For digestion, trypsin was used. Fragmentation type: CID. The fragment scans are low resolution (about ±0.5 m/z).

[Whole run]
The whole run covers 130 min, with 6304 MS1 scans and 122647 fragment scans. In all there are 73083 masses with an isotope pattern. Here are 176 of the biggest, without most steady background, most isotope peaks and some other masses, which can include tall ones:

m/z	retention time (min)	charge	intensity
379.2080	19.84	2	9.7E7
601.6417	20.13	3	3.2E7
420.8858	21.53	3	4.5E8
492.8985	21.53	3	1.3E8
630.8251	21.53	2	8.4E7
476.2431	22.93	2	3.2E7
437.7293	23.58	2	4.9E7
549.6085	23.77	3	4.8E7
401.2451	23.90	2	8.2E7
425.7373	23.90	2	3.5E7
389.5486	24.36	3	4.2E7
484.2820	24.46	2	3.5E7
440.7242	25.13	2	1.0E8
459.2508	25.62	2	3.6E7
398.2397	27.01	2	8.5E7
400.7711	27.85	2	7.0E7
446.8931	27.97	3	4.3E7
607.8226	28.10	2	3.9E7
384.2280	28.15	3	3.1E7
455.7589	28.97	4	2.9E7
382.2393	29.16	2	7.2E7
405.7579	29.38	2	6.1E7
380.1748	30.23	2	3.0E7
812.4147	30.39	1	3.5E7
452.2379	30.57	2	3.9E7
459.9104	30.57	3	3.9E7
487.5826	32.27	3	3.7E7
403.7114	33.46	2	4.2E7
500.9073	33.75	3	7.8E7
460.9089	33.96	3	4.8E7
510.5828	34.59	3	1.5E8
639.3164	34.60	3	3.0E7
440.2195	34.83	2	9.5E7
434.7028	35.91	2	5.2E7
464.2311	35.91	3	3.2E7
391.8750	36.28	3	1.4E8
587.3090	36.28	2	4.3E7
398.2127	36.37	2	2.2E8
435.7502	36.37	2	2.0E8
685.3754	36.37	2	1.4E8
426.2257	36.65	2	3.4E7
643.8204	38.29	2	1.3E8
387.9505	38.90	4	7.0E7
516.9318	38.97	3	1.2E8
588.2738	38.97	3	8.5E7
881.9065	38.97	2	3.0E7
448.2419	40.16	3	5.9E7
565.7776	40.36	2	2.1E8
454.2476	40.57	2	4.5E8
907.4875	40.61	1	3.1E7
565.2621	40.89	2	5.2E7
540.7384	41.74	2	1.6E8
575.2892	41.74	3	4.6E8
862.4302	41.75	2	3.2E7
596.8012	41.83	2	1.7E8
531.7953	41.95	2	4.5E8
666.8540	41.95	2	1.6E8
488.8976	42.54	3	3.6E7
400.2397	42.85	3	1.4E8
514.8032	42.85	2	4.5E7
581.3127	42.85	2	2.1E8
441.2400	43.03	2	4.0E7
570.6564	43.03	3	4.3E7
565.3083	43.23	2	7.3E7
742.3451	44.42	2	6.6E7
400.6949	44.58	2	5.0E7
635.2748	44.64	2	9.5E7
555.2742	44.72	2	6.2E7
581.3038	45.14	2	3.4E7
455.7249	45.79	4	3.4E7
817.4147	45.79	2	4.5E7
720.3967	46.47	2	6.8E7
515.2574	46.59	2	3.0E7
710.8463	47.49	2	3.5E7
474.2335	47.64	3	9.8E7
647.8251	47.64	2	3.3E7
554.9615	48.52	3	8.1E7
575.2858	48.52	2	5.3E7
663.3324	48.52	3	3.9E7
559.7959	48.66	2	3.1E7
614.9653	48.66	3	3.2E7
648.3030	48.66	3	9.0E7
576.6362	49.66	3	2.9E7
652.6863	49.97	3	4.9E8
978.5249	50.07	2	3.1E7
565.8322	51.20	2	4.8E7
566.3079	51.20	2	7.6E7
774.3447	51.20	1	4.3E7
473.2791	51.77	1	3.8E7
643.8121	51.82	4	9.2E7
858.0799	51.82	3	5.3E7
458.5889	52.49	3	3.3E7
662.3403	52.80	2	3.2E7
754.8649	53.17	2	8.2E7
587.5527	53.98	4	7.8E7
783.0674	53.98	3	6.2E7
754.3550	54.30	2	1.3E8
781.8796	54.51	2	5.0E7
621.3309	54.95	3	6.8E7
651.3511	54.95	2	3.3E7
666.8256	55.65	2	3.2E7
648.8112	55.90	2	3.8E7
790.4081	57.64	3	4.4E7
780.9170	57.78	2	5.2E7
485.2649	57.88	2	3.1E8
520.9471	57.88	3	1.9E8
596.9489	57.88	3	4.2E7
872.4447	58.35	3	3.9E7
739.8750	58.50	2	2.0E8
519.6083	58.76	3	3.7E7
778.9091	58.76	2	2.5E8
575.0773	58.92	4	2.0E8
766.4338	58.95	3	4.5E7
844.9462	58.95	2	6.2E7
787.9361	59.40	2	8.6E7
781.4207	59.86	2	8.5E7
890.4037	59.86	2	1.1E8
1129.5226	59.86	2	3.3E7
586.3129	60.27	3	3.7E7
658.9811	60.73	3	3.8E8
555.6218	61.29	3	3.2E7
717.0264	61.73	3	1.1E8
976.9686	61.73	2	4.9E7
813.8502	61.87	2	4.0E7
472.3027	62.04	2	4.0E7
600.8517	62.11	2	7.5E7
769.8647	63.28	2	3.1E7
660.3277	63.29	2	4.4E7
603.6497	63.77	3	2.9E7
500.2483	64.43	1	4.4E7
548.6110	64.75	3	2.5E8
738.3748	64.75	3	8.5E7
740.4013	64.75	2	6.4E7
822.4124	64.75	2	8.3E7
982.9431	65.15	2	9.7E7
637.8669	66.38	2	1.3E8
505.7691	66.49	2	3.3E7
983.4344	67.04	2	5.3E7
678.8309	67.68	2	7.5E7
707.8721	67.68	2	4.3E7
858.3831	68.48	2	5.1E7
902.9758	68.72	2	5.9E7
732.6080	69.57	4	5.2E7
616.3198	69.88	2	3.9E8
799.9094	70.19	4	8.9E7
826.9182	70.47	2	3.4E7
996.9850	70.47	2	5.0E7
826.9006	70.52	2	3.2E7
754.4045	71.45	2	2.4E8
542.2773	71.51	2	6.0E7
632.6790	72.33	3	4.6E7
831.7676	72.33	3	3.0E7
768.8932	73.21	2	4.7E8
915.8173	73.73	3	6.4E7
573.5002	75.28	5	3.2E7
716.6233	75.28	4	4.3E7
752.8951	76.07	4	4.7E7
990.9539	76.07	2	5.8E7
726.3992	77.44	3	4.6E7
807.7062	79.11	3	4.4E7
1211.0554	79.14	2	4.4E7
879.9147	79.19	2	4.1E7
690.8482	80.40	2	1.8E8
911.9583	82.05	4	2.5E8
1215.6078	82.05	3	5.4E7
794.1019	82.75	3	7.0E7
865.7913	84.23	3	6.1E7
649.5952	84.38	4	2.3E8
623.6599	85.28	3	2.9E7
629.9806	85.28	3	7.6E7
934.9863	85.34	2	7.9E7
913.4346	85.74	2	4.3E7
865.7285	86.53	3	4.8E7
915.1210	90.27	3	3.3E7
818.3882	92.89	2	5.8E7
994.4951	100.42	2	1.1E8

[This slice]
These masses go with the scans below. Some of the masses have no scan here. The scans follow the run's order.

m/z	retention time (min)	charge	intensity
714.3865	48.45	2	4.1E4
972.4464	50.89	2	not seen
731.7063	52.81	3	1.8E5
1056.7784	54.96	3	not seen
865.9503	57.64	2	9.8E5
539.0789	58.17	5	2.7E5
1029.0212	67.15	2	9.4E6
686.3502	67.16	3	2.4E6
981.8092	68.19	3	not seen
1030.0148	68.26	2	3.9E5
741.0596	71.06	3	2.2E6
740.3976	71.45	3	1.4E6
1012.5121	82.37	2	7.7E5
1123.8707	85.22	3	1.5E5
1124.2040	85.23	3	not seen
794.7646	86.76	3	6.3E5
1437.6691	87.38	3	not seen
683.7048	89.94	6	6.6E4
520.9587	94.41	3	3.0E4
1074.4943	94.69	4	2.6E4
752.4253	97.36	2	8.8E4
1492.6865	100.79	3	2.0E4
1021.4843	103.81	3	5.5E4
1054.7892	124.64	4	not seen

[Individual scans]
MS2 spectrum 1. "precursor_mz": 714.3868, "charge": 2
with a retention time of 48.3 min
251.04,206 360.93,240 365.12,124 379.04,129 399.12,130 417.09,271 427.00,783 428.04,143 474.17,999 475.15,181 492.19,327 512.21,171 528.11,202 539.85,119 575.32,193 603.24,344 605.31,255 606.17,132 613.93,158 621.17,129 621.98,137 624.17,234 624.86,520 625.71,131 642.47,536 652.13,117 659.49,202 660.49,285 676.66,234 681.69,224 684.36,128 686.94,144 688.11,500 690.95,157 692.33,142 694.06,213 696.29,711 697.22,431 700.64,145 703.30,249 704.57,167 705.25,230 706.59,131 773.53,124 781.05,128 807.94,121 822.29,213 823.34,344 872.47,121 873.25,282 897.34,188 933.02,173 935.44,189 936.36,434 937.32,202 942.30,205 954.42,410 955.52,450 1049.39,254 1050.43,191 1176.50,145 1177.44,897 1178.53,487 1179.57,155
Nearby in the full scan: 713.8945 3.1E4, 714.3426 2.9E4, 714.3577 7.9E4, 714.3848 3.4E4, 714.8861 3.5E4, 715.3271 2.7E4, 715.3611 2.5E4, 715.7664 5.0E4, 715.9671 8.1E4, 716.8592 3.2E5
Fragment ions: 251.04: b(2); 379.04: b(3); 474.17: b(4)-H2O; 492.19: b(4); 605.31: b(5); 606.17: b(5)+i; 705.25: p-H2O^2; 823.34: y(6); 897.34: b(7); 936.36: y(7); 937.32: y(7)+i; 1049.39: y(8); 1050.43: y(8)+i; 1177.44: y(9); 1178.53: y(9)+i
Interpretation: HLQIIYEINQ(deam)R (80%); alternatively HLQIIYEIN(deam)QR (5%)
The site of the modification is ambiguous.

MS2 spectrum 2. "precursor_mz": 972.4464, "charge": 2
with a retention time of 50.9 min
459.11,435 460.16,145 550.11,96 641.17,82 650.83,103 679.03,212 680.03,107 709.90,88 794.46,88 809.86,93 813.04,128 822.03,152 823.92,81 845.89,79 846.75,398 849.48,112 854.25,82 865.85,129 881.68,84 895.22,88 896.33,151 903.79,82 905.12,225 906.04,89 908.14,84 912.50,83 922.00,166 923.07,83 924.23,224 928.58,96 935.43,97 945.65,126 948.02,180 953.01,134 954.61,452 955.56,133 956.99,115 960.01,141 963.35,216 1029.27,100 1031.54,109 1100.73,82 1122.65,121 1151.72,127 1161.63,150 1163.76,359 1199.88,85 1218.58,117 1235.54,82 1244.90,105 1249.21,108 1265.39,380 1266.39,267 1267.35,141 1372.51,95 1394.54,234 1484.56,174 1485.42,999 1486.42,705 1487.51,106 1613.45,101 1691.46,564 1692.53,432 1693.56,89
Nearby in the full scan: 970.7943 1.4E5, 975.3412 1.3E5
Fragment ions: 459.11: y(5); 460.16: y(5)+i; 550.11: b(5); 679.03: b(6); 680.03: b(6)+i; 846.75: y(16)^2; 895.22: y(9); 903.79: y(17)^2; 963.35: p-H2O^2; 1265.39: y(12); 1266.39: y(12)+i; 1394.54: y(13); 1485.42: b(13); 1486.42: b(13)+i; 1691.46: y(16); 1692.53: y(16)+i
Interpretation: HDPSLQ(deam)PWSASYDPGSAK (55%)

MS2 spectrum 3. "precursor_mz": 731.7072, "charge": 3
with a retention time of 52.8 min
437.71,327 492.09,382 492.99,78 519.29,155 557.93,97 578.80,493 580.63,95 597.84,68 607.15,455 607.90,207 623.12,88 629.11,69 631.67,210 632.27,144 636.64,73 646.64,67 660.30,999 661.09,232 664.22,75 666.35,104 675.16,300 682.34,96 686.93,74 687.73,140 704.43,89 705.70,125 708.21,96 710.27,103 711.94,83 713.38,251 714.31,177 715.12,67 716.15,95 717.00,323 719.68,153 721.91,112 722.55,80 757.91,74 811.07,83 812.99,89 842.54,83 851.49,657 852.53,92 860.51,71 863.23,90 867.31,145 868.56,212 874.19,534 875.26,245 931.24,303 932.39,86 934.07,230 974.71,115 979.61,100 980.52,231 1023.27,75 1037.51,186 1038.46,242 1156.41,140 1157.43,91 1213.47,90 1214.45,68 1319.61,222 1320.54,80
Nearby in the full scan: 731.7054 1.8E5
Fragment ions: 437.71: y(8)^2; 492.09: y(4); 492.99: y(4)+i; 519.29: b(11)^2; 578.80: y(11)^2; 607.15: y(5); 631.67: b(13)^2; 660.30: b(14)^2; 710.27: a(8); 842.54: b(18)-H2O^2; 851.49: b(18)^2; 867.31: b(9); 874.19: y(8); 875.26: y(8)+i; 931.24: y(9); 932.39: y(9)+i; 934.07: y(19)^2; 980.52: b(10); 1037.51: b(11); 1156.41: y(11); 1157.43: y(11)+i; 1213.47: y(12); 1214.45: y(12)+i; 1319.61: b(14); 1320.54: b(14)+i
Interpretation: RGLP(ox)GALGEIGPQGPP(ox)GDP(ox)GFR (60%); alternatively RGLP(ox)GALGEIGPQGP(ox)PGDP(ox)GFR (10%)
The site of the modification is ambiguous.

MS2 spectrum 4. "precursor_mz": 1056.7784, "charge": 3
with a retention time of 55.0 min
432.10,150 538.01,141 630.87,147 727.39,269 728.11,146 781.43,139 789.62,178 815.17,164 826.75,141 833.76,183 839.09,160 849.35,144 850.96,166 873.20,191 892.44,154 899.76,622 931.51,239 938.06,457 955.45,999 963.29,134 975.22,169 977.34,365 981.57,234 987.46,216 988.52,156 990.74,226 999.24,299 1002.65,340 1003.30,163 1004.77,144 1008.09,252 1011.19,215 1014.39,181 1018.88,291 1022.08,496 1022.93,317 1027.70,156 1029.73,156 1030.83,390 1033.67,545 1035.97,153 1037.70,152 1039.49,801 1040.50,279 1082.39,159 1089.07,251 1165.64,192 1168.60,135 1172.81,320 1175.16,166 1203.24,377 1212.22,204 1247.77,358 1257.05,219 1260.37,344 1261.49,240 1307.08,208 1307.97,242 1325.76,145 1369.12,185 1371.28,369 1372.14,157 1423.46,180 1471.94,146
Fragment ions: 630.87: y(11)^2; 850.96: y(14)^2; 873.20: b(16)^2; 899.76: y(15)^2; 963.29: y(17)^2; 1003.30: b(18)^2; 1212.22: b(22)-H2O^2; 1247.77: b(23)-H2O^2; 1260.37: y(11); 1261.49: y(11)+i; 1371.28: b(13); 1372.14: b(13)+i; 1423.46: y(12)
Interpretation: DGPMC(cam)MHDNQGGAPNYYPNSFSAPEQQR (65%)

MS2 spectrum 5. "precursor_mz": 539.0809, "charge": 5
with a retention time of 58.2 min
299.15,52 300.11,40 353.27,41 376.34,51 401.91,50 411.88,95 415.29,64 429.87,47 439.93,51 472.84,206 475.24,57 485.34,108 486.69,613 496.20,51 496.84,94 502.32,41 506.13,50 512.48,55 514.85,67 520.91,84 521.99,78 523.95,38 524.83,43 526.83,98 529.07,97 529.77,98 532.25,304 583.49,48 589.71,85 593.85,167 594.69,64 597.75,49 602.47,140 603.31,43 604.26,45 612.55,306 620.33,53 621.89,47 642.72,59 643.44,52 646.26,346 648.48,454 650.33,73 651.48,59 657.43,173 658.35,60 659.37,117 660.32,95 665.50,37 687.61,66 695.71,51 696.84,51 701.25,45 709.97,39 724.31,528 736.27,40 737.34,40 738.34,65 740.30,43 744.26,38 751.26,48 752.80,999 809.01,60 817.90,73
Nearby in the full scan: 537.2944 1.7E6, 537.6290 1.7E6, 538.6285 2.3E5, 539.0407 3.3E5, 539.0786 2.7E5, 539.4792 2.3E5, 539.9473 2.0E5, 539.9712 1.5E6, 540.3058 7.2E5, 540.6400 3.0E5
Fragment ions: 299.15: b(3); 472.84: y(8)^2; 593.85: y(10)^2; 646.26: b(11)^2; 752.80: y(19)^3
Interpretation: NLAHQHQSMFPTLEIDVEGQLKR (99%)

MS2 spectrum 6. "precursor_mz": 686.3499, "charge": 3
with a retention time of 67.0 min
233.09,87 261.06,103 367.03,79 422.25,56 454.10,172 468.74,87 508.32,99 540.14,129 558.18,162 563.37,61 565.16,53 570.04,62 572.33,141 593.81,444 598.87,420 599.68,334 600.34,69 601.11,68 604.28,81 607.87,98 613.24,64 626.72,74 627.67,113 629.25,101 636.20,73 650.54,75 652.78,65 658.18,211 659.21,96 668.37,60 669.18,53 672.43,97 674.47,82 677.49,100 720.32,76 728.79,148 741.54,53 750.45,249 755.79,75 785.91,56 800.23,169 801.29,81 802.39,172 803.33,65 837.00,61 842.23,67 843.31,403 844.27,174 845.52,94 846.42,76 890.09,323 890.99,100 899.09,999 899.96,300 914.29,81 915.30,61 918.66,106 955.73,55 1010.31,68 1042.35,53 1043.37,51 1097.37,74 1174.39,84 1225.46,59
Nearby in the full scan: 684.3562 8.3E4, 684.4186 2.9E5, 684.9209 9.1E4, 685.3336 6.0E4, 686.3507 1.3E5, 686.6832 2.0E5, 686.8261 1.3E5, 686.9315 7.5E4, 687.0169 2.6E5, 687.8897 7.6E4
Fragment ions: 233.09: a(2); 261.06: b(2); 367.03: y(3); 422.25: y(8)^2; 454.10: y(4); 508.32: y(10)^2; 540.14: b(5)-H2O; 558.18: b(5); 563.37: b(11)-H2O^2; 572.33: b(11)^2; 598.87: b(12)-H2O^2; 607.87: b(12)^2; 627.67: b(13)-H2O^2 or b(13)-NH3^2; 629.25: y(12)^2; 636.20: b(13)^2; 658.18: y(6); 659.21: y(6)+i; 728.79: b(15)^2; 750.45: y(15)^2; 800.23: b(8) or y(16)^2; 802.39: b(16)^2; 837.00: b(17)-H2O^2; 843.31: y(8); 844.27: y(8)+i; 899.09: y(18)^2; 914.29: y(9); 915.30: y(9)+i; 1042.35: b(10)
Interpretation: FLPTVGGQLETAGQGFSYGK (99%)

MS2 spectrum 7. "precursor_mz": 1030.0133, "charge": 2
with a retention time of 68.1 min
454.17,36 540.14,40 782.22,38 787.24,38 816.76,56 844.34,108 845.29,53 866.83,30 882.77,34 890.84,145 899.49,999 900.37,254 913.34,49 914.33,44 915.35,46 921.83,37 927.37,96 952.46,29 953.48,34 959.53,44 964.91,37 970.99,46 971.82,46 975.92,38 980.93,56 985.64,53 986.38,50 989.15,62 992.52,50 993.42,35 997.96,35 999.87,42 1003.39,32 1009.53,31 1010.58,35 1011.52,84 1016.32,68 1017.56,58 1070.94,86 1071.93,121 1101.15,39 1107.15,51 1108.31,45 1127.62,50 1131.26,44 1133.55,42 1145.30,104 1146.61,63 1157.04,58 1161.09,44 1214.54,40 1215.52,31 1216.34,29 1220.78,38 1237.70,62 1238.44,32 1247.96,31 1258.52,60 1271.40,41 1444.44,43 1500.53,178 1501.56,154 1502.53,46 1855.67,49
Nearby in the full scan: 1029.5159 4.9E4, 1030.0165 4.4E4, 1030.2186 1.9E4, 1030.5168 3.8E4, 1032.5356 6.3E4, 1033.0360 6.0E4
Fragment ions: 454.17: y(4); 540.14: b(5)-H2O; 782.22: b(8)-H2O; 787.24: y(7); 844.34: y(8); 845.29: y(8)+i; 890.84: y(18)-H2O^2 or y(18)-NH3^2; 899.49: y(18)^2; 913.34: b(9); 915.35: y(9); 1016.32: y(10); 1145.30: y(11); 1214.54: b(12); 1215.52: b(12)+i; 1258.52: y(12); 1271.40: b(13); 1500.53: y(15); 1501.56: y(15)+i
Interpretation: FLPTVGGQLETAGQ(deam)GFSYGK selected as M+1 (90%)

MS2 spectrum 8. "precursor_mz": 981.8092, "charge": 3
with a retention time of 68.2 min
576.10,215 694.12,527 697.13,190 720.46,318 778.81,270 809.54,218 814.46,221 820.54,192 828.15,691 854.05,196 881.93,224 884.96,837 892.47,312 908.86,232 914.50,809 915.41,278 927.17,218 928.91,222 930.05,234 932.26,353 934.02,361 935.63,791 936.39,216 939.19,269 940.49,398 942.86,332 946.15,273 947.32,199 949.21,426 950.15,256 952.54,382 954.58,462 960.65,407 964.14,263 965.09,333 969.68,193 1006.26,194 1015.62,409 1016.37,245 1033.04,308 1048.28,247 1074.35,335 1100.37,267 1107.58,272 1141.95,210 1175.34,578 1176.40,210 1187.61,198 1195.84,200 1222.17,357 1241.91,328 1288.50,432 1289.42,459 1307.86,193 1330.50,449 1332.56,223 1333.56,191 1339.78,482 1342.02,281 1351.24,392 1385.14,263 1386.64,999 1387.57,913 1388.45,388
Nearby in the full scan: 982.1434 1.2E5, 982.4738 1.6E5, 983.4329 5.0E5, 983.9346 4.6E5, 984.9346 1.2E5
Fragment ions: 694.12: y(13)^2; 697.13: b(12)^2; 778.81: b(13)^2; 814.46: b(21)^3; 828.15: b(14)^2; 884.96: b(15)^2; 914.50: y(9); 915.41: y(9)+i; 935.63: b(16)^2; 939.19: b(8)-H2O or y(24)^3; 1015.62: b(17)^2; 1074.35: y(10); 1107.58: b(19)^2; 1175.34: y(11); 1176.40: y(11)+i; 1288.50: y(12); 1339.78: y(23)^2; 1385.14: b(25)^2
Interpretation: AGHPFM(ox)WNEHLGYVLTC(cam)PSNLGTGLR (75%); alternatively AGHPFM(ox)WN(deam)QHLGYVLTC(cam)PSNLGTGLR (5%)
Different peptides fit this precursor.

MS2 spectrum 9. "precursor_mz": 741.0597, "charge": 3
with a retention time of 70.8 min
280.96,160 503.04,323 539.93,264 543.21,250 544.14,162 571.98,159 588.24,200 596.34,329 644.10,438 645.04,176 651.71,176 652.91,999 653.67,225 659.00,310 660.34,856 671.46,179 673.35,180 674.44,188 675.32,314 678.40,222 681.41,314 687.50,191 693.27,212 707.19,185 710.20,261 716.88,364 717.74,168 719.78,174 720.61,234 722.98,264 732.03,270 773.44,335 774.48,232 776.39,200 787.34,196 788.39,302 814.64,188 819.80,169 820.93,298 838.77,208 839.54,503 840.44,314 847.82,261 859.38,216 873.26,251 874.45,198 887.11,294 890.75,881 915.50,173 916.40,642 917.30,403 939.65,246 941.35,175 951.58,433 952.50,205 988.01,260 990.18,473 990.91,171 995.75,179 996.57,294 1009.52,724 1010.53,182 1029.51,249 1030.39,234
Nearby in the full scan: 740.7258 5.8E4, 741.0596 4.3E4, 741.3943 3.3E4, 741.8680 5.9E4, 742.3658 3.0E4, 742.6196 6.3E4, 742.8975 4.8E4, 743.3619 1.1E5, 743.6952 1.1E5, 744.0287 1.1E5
Fragment ions: 539.93: b(10)^2; 543.21: y(5)-H2O; 571.98: y(11)^2; 596.34: b(11)^2; 652.91: b(12)^2; 675.32: y(6); 681.41: b(13)^2; 716.88: b(14)^2; 773.44: b(15)^2; 788.39: y(7); 859.38: y(8); 887.11: b(17)^2; 916.40: y(9); 917.30: y(9)+i; 951.58: b(18)^2; 1009.52: b(19)^2; 1029.51: y(10)
Interpretation: GHLDNISNNLLIGAINIEN(deam)GK selected as M+1 (90%)

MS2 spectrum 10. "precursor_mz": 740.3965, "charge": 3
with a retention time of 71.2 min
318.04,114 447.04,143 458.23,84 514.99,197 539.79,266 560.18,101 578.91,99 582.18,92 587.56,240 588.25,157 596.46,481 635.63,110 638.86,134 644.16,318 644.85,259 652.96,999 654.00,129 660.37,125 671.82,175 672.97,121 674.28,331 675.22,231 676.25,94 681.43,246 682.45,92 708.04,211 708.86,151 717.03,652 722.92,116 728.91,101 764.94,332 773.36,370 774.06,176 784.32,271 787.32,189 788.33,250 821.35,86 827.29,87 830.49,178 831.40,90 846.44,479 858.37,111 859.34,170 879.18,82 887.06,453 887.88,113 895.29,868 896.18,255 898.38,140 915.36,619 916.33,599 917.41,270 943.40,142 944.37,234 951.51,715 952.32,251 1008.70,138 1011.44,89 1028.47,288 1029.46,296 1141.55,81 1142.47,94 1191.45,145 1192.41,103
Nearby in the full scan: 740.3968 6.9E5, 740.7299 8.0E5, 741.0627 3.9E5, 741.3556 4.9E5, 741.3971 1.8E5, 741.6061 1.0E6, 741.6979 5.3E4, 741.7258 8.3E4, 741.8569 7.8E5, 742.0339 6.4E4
Fragment ions: 318.04: y(3); 447.04: y(4); 458.23: y(9)^2; 514.99: y(10)^2; 539.79: b(10)^2; 560.18: y(5); 596.46: b(11)^2; 652.96: b(12)^2; 674.28: y(6); 681.43: b(13)^2; 708.04: b(14)-H2O^2; 717.03: b(14)^2; 773.36: b(15)^2; 787.32: y(7); 830.49: b(16)^2; 858.37: y(8); 887.06: b(17)^2; 915.36: y(9); 951.51: b(18)^2; 1008.70: b(19)^2; 1028.47: y(10); 1141.55: y(11); 1191.45: b(11); 1192.41: b(11)+i
Interpretation: GHLDNISNNLLIGAINIENGK (99%)

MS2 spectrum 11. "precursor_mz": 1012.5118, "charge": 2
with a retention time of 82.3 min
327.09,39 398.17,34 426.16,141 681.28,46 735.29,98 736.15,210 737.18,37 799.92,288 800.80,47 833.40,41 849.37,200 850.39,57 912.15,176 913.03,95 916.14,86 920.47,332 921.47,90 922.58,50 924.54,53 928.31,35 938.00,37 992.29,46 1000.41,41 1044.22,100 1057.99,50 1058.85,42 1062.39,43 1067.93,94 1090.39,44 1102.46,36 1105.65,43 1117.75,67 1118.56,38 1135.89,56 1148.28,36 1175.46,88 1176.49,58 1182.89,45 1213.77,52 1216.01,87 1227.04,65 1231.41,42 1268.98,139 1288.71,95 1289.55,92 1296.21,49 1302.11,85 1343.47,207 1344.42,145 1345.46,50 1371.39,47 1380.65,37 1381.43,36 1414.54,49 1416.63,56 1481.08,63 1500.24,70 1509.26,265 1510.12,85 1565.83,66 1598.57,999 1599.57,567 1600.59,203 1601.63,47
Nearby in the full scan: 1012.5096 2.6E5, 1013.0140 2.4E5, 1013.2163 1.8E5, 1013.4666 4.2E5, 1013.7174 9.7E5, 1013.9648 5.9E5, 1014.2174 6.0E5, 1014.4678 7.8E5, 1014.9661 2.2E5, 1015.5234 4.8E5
Fragment ions: 327.09: b(4); 398.17: a(5); 426.16: b(5); 681.28: b(8); 736.15: y(6)-H2O; 799.92: y(14)^2; 849.37: y(15)^2; 1343.47: y(11); 1344.42: y(11)+i; 1414.54: y(12); 1598.57: y(14); 1599.57: y(14)+i
Interpretation: AAIAVPSAPYDITCLESFR (50%)

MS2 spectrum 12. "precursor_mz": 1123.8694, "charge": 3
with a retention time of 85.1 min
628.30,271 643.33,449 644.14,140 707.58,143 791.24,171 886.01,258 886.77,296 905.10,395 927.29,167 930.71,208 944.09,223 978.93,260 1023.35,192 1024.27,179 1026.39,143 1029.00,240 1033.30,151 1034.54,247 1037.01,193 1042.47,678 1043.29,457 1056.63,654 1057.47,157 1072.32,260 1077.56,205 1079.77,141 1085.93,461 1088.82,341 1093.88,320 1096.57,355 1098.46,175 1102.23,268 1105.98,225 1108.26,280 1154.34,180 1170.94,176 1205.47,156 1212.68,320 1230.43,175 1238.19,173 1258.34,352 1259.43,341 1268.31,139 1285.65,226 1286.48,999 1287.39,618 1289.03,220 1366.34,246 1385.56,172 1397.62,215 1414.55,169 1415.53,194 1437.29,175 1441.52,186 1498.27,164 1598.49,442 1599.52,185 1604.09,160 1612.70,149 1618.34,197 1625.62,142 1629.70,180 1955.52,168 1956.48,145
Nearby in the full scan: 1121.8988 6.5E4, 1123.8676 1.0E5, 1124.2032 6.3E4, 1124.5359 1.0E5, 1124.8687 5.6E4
Fragment ions: 886.77: y(16)^2; 905.10: b(15)^2; 978.93: b(16)^2; 1033.30: b(17)-H2O^2; 1042.47: b(17)^2; 1056.63: y(19)^2; 1102.23: y(10); 1230.43: a(10); 1258.34: b(10); 1259.43: b(10)+i; 1286.48: y(12); 1287.39: y(12)+i; 1397.62: b(24)-H2O^2 or y(13)-NH3; 1414.55: y(13); 1441.52: y(25)^2; 1598.49: b(13); 1599.52: b(13)+i; 1612.70: b(28)^2
Interpretation: FILDGWHEMEPENPLFQPSPSMNN(deam)LVAQK (30%); alternatively FILDGWHEMEPENPLFQPSPSMN(deam)NLVAQK (30%); alternatively FILDGWHEMEPENPLFQPSPSMNNLVAQ(deam)K (15%); alternatively FILDGWHEMEPEN(deam)PLFQPSPSMNNLVAQK (5%)
The site of the modification is ambiguous.

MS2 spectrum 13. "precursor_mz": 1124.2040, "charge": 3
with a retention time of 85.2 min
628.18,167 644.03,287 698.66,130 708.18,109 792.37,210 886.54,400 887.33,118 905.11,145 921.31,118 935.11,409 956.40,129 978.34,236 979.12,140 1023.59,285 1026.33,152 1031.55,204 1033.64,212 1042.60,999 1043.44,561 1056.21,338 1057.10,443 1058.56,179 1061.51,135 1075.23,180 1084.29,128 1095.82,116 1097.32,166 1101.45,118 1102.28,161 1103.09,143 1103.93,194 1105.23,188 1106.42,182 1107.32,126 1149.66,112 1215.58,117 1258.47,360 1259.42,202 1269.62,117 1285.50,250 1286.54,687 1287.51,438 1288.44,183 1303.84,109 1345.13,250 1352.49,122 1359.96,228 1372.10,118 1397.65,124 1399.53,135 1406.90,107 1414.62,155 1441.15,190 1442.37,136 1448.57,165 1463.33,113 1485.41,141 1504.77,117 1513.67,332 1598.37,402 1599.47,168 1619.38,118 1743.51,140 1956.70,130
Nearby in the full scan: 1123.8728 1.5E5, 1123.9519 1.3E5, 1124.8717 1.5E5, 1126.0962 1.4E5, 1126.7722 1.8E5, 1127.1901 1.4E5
Fragment ions: 644.03: y(12)^2; 886.54: y(16)^2; 905.11: b(15)^2; 978.34: b(16)^2; 1033.64: b(17)-H2O^2; 1042.60: b(17)^2; 1056.21: y(19)^2; 1101.45: a(9); 1102.28: y(10); 1258.47: b(10); 1259.42: b(10)+i; 1269.62: y(12)-NH3; 1286.54: y(12); 1287.51: y(12)+i; 1397.65: y(13)-NH3 or b(24)-H2O^2; 1406.90: b(24)^2; 1414.62: y(13); 1441.15: y(25)^2; 1463.33: b(25)^2; 1598.37: b(13); 1599.47: b(13)+i
Interpretation: FILDGWHEMEPENPLFQPSPSMNN(deam)LVAQK selected as M+1 (85%)

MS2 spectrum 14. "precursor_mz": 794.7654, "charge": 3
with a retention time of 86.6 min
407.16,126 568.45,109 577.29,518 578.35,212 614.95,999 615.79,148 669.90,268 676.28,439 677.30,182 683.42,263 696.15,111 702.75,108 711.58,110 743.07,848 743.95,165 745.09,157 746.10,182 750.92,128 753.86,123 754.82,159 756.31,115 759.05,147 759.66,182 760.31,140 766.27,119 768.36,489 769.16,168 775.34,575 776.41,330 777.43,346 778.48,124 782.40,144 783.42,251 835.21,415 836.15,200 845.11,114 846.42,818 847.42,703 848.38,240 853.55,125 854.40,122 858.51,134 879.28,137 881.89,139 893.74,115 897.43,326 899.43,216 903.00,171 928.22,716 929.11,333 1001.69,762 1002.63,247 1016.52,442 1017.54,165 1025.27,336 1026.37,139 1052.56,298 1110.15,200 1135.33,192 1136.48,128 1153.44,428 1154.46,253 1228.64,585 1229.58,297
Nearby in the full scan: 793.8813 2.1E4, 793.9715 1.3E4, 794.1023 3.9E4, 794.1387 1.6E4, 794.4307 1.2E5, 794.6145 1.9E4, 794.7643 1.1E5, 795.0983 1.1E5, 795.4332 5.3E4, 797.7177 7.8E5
Fragment ions: 407.16: y(3); 577.29: y(5); 578.35: y(5)+i; 614.95: y(12)^2; 676.28: y(6); 677.30: y(6)+i; 683.42: b(12)^2; 696.15: b(6)-NH3; 702.75: b(13)-H2O^2; 743.07: y(14)^2; 768.36: b(14)^2; 775.34: y(7); 776.41: y(7)+i; 835.21: y(16)^2; 846.42: y(8); 853.55: b(16)^2; 879.28: b(8)-H2O; 897.43: b(8); 899.43: y(17)^2; 903.00: b(17)^2; 928.22: y(18)^2; 1001.69: y(19)^2; 1016.52: y(10); 1017.54: y(10)+i; 1025.27: b(9); 1026.37: b(9)+i; 1052.56: b(20)-H2O^2 or y(20)^2; 1153.44: b(10); 1154.46: b(10)+i; 1228.64: y(12); 1229.58: y(12)+i
Interpretation: YN(deam)TFGEALKQPDGIAVVGIFLK selected as M+1 (90%)

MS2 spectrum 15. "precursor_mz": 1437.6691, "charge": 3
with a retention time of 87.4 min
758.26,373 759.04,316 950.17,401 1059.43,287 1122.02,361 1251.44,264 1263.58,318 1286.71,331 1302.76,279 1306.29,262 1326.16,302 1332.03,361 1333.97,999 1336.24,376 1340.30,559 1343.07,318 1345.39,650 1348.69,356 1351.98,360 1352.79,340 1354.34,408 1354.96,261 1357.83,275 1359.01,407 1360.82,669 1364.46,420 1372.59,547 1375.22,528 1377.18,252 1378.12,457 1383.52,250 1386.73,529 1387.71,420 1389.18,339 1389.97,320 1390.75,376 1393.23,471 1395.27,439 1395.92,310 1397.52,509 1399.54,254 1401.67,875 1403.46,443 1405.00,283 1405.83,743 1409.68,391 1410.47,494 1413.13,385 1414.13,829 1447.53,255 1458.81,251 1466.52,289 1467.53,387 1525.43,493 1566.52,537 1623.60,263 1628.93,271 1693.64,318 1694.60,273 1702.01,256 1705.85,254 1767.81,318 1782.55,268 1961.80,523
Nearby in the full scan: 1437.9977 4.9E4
Fragment ions: 758.26: y(7); 1336.24: y(25)^2; 1372.59: b(24)^2; 1409.68: y(26)^2; 1466.52: y(14); 1782.55: y(33)^2; 1961.80: b(36)^2 or y(36)^2
Interpretation: EMQENDASM(ox)QNVVFDYLHATAFQGTPLAQAVEGPSENVR selected as M+1 (30%)

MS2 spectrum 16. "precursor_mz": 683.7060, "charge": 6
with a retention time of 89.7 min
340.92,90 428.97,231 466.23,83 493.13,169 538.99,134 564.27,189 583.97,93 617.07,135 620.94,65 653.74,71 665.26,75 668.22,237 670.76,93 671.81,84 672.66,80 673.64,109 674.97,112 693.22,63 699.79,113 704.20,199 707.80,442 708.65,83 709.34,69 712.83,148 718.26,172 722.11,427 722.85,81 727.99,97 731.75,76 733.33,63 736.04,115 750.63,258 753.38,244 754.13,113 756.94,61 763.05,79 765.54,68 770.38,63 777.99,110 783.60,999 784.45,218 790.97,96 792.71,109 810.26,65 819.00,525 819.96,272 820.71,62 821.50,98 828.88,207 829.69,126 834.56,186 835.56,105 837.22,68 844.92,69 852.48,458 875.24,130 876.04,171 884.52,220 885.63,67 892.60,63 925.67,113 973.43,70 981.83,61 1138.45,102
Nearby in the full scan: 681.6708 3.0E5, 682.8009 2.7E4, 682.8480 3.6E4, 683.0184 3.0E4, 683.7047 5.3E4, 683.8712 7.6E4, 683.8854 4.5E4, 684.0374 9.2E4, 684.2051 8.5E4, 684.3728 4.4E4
Fragment ions: 466.23: y(9)^2; 493.13: y(4); 564.27: y(5); 712.83: y(20)^3; 750.63: y(21)^3; 753.38: b(13)^2; 783.60: y(22)^3; 819.00: b(14)^2; 834.56: y(8); 835.56: y(8)+i
Interpretation: LHVDPENFRLLGNMIVIVLGHHLGKDFTPAAQAAFQK (90%)

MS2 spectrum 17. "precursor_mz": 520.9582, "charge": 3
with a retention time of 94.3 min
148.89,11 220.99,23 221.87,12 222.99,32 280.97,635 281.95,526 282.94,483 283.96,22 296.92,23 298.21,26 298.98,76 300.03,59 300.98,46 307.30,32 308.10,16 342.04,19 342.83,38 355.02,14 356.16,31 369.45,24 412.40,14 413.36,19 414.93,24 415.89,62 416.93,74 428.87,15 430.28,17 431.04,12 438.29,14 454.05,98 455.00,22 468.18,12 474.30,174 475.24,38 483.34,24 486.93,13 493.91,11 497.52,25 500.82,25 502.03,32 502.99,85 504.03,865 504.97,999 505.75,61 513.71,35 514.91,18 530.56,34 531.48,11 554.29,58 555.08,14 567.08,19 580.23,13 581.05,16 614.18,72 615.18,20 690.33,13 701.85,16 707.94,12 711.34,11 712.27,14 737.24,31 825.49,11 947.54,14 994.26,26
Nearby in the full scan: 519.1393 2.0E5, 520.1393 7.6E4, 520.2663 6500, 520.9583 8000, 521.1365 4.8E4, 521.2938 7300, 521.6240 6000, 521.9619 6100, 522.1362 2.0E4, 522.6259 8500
Fragment ions: 356.16: b(7)^2; 454.05: y(3); 455.00: y(3)+i; 474.30: y(8)^2; 554.29: b(11)^2; 614.18: b(6); 615.18: b(6)+i; 994.26: b(10)
Interpretation: SAGWVIPIGLLFC(cam)K (90%)

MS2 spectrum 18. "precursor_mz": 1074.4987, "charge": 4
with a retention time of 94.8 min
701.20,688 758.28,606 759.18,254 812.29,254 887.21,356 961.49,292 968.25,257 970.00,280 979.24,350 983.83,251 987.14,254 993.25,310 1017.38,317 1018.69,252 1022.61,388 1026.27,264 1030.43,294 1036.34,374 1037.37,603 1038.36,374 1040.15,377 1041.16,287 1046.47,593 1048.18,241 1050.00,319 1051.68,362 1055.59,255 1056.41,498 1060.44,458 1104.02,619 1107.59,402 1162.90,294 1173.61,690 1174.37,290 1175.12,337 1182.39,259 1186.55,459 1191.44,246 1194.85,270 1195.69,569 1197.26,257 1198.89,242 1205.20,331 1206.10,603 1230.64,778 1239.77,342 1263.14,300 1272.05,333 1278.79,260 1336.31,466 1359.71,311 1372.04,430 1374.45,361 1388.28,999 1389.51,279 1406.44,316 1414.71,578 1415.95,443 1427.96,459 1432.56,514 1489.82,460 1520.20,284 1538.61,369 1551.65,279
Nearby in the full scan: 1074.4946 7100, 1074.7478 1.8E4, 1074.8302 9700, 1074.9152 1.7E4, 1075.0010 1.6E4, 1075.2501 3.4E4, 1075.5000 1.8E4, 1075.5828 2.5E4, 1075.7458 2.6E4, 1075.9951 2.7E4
Fragment ions: 701.20: y(6); 758.28: y(7); 759.18: y(7)+i; 887.21: y(8); 1036.34: b(9) or y(20)^2; 1162.90: b(20)^2; 1197.26: y(23)^2; 1198.89: b(21)^2; 1272.05: b(22)^2; 1278.79: y(24)^2; 1336.31: y(25)^2 or b(23)^2; 1520.20: b(27)^2
Interpretation: EMQENDASMQN(deam)VVFDYLHATAFQGTPLAQAVEGPSENVR (20%); alternatively EMQENDASMQNVVFDYLHATAFQGTPLAQ(deam)AVEGPSENVR (15%); alternatively EMQEN(deam)DASMQNVVFDYLHATAFQGTPLAQAVEGPSENVR (15%); alternatively EMQENDASMQ(deam)NVVFDYLHATAFQGTPLAQAVEGPSENVR (10%)
The site of the modification is ambiguous.

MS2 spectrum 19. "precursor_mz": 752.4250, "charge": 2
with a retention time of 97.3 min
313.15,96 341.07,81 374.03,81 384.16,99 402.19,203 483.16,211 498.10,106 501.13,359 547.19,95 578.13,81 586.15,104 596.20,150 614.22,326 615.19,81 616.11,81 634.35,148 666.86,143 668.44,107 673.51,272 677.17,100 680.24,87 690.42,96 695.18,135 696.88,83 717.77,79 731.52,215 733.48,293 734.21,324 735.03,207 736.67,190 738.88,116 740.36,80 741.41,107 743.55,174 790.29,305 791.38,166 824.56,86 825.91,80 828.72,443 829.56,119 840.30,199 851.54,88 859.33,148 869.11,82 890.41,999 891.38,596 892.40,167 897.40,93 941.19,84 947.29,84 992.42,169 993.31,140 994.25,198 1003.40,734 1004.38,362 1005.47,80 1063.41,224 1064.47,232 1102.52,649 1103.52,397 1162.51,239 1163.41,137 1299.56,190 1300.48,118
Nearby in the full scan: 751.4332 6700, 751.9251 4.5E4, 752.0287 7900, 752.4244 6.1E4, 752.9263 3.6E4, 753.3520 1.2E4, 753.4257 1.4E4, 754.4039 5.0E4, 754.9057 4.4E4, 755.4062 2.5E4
Fragment ions: 374.03: a(4); 384.16: b(4)-H2O; 402.19: b(4); 483.16: b(5)-H2O; 501.13: b(5); 586.15: a(6); 596.20: b(6)-H2O; 614.22: b(6); 615.19: b(6)+i; 673.51: y(12)^2; 680.24: y(6); 743.55: p-H2O^2; 824.56: b(8); 890.41: y(8); 891.38: y(8)+i; 1003.40: y(9); 1004.38: y(9)+i; 1102.52: y(10); 1103.52: y(10)+i
Interpretation: SAGWVIPIGLLFCK (80%); alternatively AVGIVATTGVSTEIGK selected as M+1 (5%)
Different peptides fit this precursor.

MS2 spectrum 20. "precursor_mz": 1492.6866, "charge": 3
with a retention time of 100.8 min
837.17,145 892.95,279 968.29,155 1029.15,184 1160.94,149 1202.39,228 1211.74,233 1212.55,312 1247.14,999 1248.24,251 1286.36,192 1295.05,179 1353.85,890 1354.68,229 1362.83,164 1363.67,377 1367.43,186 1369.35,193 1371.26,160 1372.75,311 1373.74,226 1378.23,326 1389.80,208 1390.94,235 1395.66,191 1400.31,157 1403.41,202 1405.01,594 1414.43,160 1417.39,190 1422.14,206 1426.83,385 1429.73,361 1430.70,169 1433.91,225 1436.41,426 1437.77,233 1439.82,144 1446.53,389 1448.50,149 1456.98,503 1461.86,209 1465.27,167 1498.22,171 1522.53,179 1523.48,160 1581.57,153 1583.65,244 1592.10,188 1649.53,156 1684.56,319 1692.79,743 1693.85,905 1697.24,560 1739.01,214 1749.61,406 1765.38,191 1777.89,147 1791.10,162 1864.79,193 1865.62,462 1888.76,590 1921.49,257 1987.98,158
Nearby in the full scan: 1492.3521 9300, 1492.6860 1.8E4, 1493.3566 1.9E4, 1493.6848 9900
Fragment ions: 1211.74: y(21)^2; 1212.55: y(10); 1247.14: y(22)^2; 1353.85: y(24)^2; 1372.75: y(11); 1373.74: y(11)+i; 1403.41: y(25)^2; 1429.73: y(38)^3; 1592.10: y(28)^2; 1649.53: y(29)^2; 1692.79: y(30)^2; 1749.61: y(31)^2; 1864.79: y(33)^2
Interpretation: TSVSEMLETLSDDDFVNVASFNSNAQDVSC(cam)FQHLVQ(deam)ANVR selected as M+1 (35%); alternatively TSVSEMLETLSDDDFVNVASFNSN(deam)AQDVSC(cam)FQHLVQANVR selected as M+1 (20%); alternatively TSVSEMLETLSDDDFVN(deam)VASFNSNAQDVSC(cam)FQHLVQAN(deam)VR (5%)

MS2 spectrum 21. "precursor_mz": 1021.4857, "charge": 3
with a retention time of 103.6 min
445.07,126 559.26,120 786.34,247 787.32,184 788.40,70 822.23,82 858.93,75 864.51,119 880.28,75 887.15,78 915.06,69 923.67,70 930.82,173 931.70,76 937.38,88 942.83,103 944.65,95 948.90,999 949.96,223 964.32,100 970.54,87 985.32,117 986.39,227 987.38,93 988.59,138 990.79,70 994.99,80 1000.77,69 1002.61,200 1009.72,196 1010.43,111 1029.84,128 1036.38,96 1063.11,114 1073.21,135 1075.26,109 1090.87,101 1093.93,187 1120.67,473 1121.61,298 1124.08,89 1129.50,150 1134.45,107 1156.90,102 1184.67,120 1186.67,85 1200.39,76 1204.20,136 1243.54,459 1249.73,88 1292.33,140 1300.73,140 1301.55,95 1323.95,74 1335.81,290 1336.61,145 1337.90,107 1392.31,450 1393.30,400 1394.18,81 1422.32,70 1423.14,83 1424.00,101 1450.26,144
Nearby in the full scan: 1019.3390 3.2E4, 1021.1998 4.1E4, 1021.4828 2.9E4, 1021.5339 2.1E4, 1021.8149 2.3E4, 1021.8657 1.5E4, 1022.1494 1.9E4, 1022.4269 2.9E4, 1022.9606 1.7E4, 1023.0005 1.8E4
Fragment ions: no assignments
Interpretation: unidentified

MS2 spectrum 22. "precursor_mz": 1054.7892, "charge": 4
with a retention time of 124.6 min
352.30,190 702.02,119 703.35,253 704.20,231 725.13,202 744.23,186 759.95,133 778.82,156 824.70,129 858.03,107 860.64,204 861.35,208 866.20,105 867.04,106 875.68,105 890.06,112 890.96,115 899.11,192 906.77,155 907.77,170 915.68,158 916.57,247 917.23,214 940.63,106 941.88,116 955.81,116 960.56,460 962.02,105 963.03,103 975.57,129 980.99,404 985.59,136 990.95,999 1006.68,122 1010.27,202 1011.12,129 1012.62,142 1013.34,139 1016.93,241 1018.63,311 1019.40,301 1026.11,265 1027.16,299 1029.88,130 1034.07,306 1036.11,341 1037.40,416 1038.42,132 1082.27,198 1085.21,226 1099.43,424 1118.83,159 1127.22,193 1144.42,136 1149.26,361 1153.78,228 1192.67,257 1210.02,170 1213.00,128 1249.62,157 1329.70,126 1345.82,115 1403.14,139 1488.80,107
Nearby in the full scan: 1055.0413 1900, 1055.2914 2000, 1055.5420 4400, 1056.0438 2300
Fragment ions: 860.64: y(15)^2; 917.23: y(16)^2; 960.56: b(18)^2; 990.95: y(17)^2; 1010.27: b(19)^2; 1026.11: y(18)^2; 1037.40: b(10)-H2O; 1038.42: b(10)-H2O+i; 1099.43: y(19)^2; 1149.26: y(20)^2; 1192.67: b(22)^2 or y(10)-H2O; 1249.62: b(23)^2
Interpretation: VFLVGDYSSSAEFFVTVAVFAFLYSMGALATYIFLQNK (60%)

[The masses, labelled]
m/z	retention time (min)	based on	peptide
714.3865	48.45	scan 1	HLQIIYEINQ(deam)R (site uncertain)
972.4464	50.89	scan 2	HDPSLQ(deam)PWSASYDPGSAK (uncertain)
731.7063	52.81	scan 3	RGLP(ox)GALGEIGPQGPP(ox)GDP(ox)GFR (uncertain)
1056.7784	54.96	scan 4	DGPMC(cam)MHDNQGGAPNYYPNSFSAPEQQR (uncertain)
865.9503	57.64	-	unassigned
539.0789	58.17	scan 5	NLAHQHQSMFPTLEIDVEGQLKR
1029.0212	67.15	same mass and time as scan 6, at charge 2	FLPTVGGQLETAGQGFSYGK
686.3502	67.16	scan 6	FLPTVGGQLETAGQGFSYGK
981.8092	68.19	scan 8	AGHPFM(ox)WNEHLGYVLTC(cam)PSNLGTGLR (uncertain)
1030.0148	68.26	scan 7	FLPTVGGQLETAGQ(deam)GFSYGK selected as M+1
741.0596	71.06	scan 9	GHLDNISNNLLIGAINIEN(deam)GK selected as M+1
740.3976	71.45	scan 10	GHLDNISNNLLIGAINIENGK
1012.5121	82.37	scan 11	AAIAVPSAPYDITCLESFR (uncertain)
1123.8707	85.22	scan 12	FILDGWHEMEPENPLFQPSPSMNN(deam)LVAQK (site uncertain)
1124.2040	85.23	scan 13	FILDGWHEMEPENPLFQPSPSMNN(deam)LVAQK selected as M+1
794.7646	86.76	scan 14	YN(deam)TFGEALKQPDGIAVVGIFLK selected as M+1
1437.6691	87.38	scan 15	EMQENDASM(ox)QNVVFDYLHATAFQGTPLAQAVEGPSENVR selected as M+1 (only a guess)
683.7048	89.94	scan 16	LHVDPENFRLLGNMIVIVLGHHLGKDFTPAAQAAFQK
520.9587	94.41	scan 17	SAGWVIPIGLLFC(cam)K
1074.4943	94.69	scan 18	EMQENDASMQN(deam)VVFDYLHATAFQGTPLAQAVEGPSENVR (only a guess)
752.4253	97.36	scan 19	SAGWVIPIGLLFCK (uncertain)
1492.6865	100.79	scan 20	TSVSEMLETLSDDDFVNVASFNSNAQDVSC(cam)FQHLVQ(deam)ANVR selected as M+1 (only a guess)
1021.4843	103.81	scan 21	unassigned
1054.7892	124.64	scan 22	VFLVGDYSSSAEFFVTVAVFAFLYSMGALATYIFLQNK (uncertain)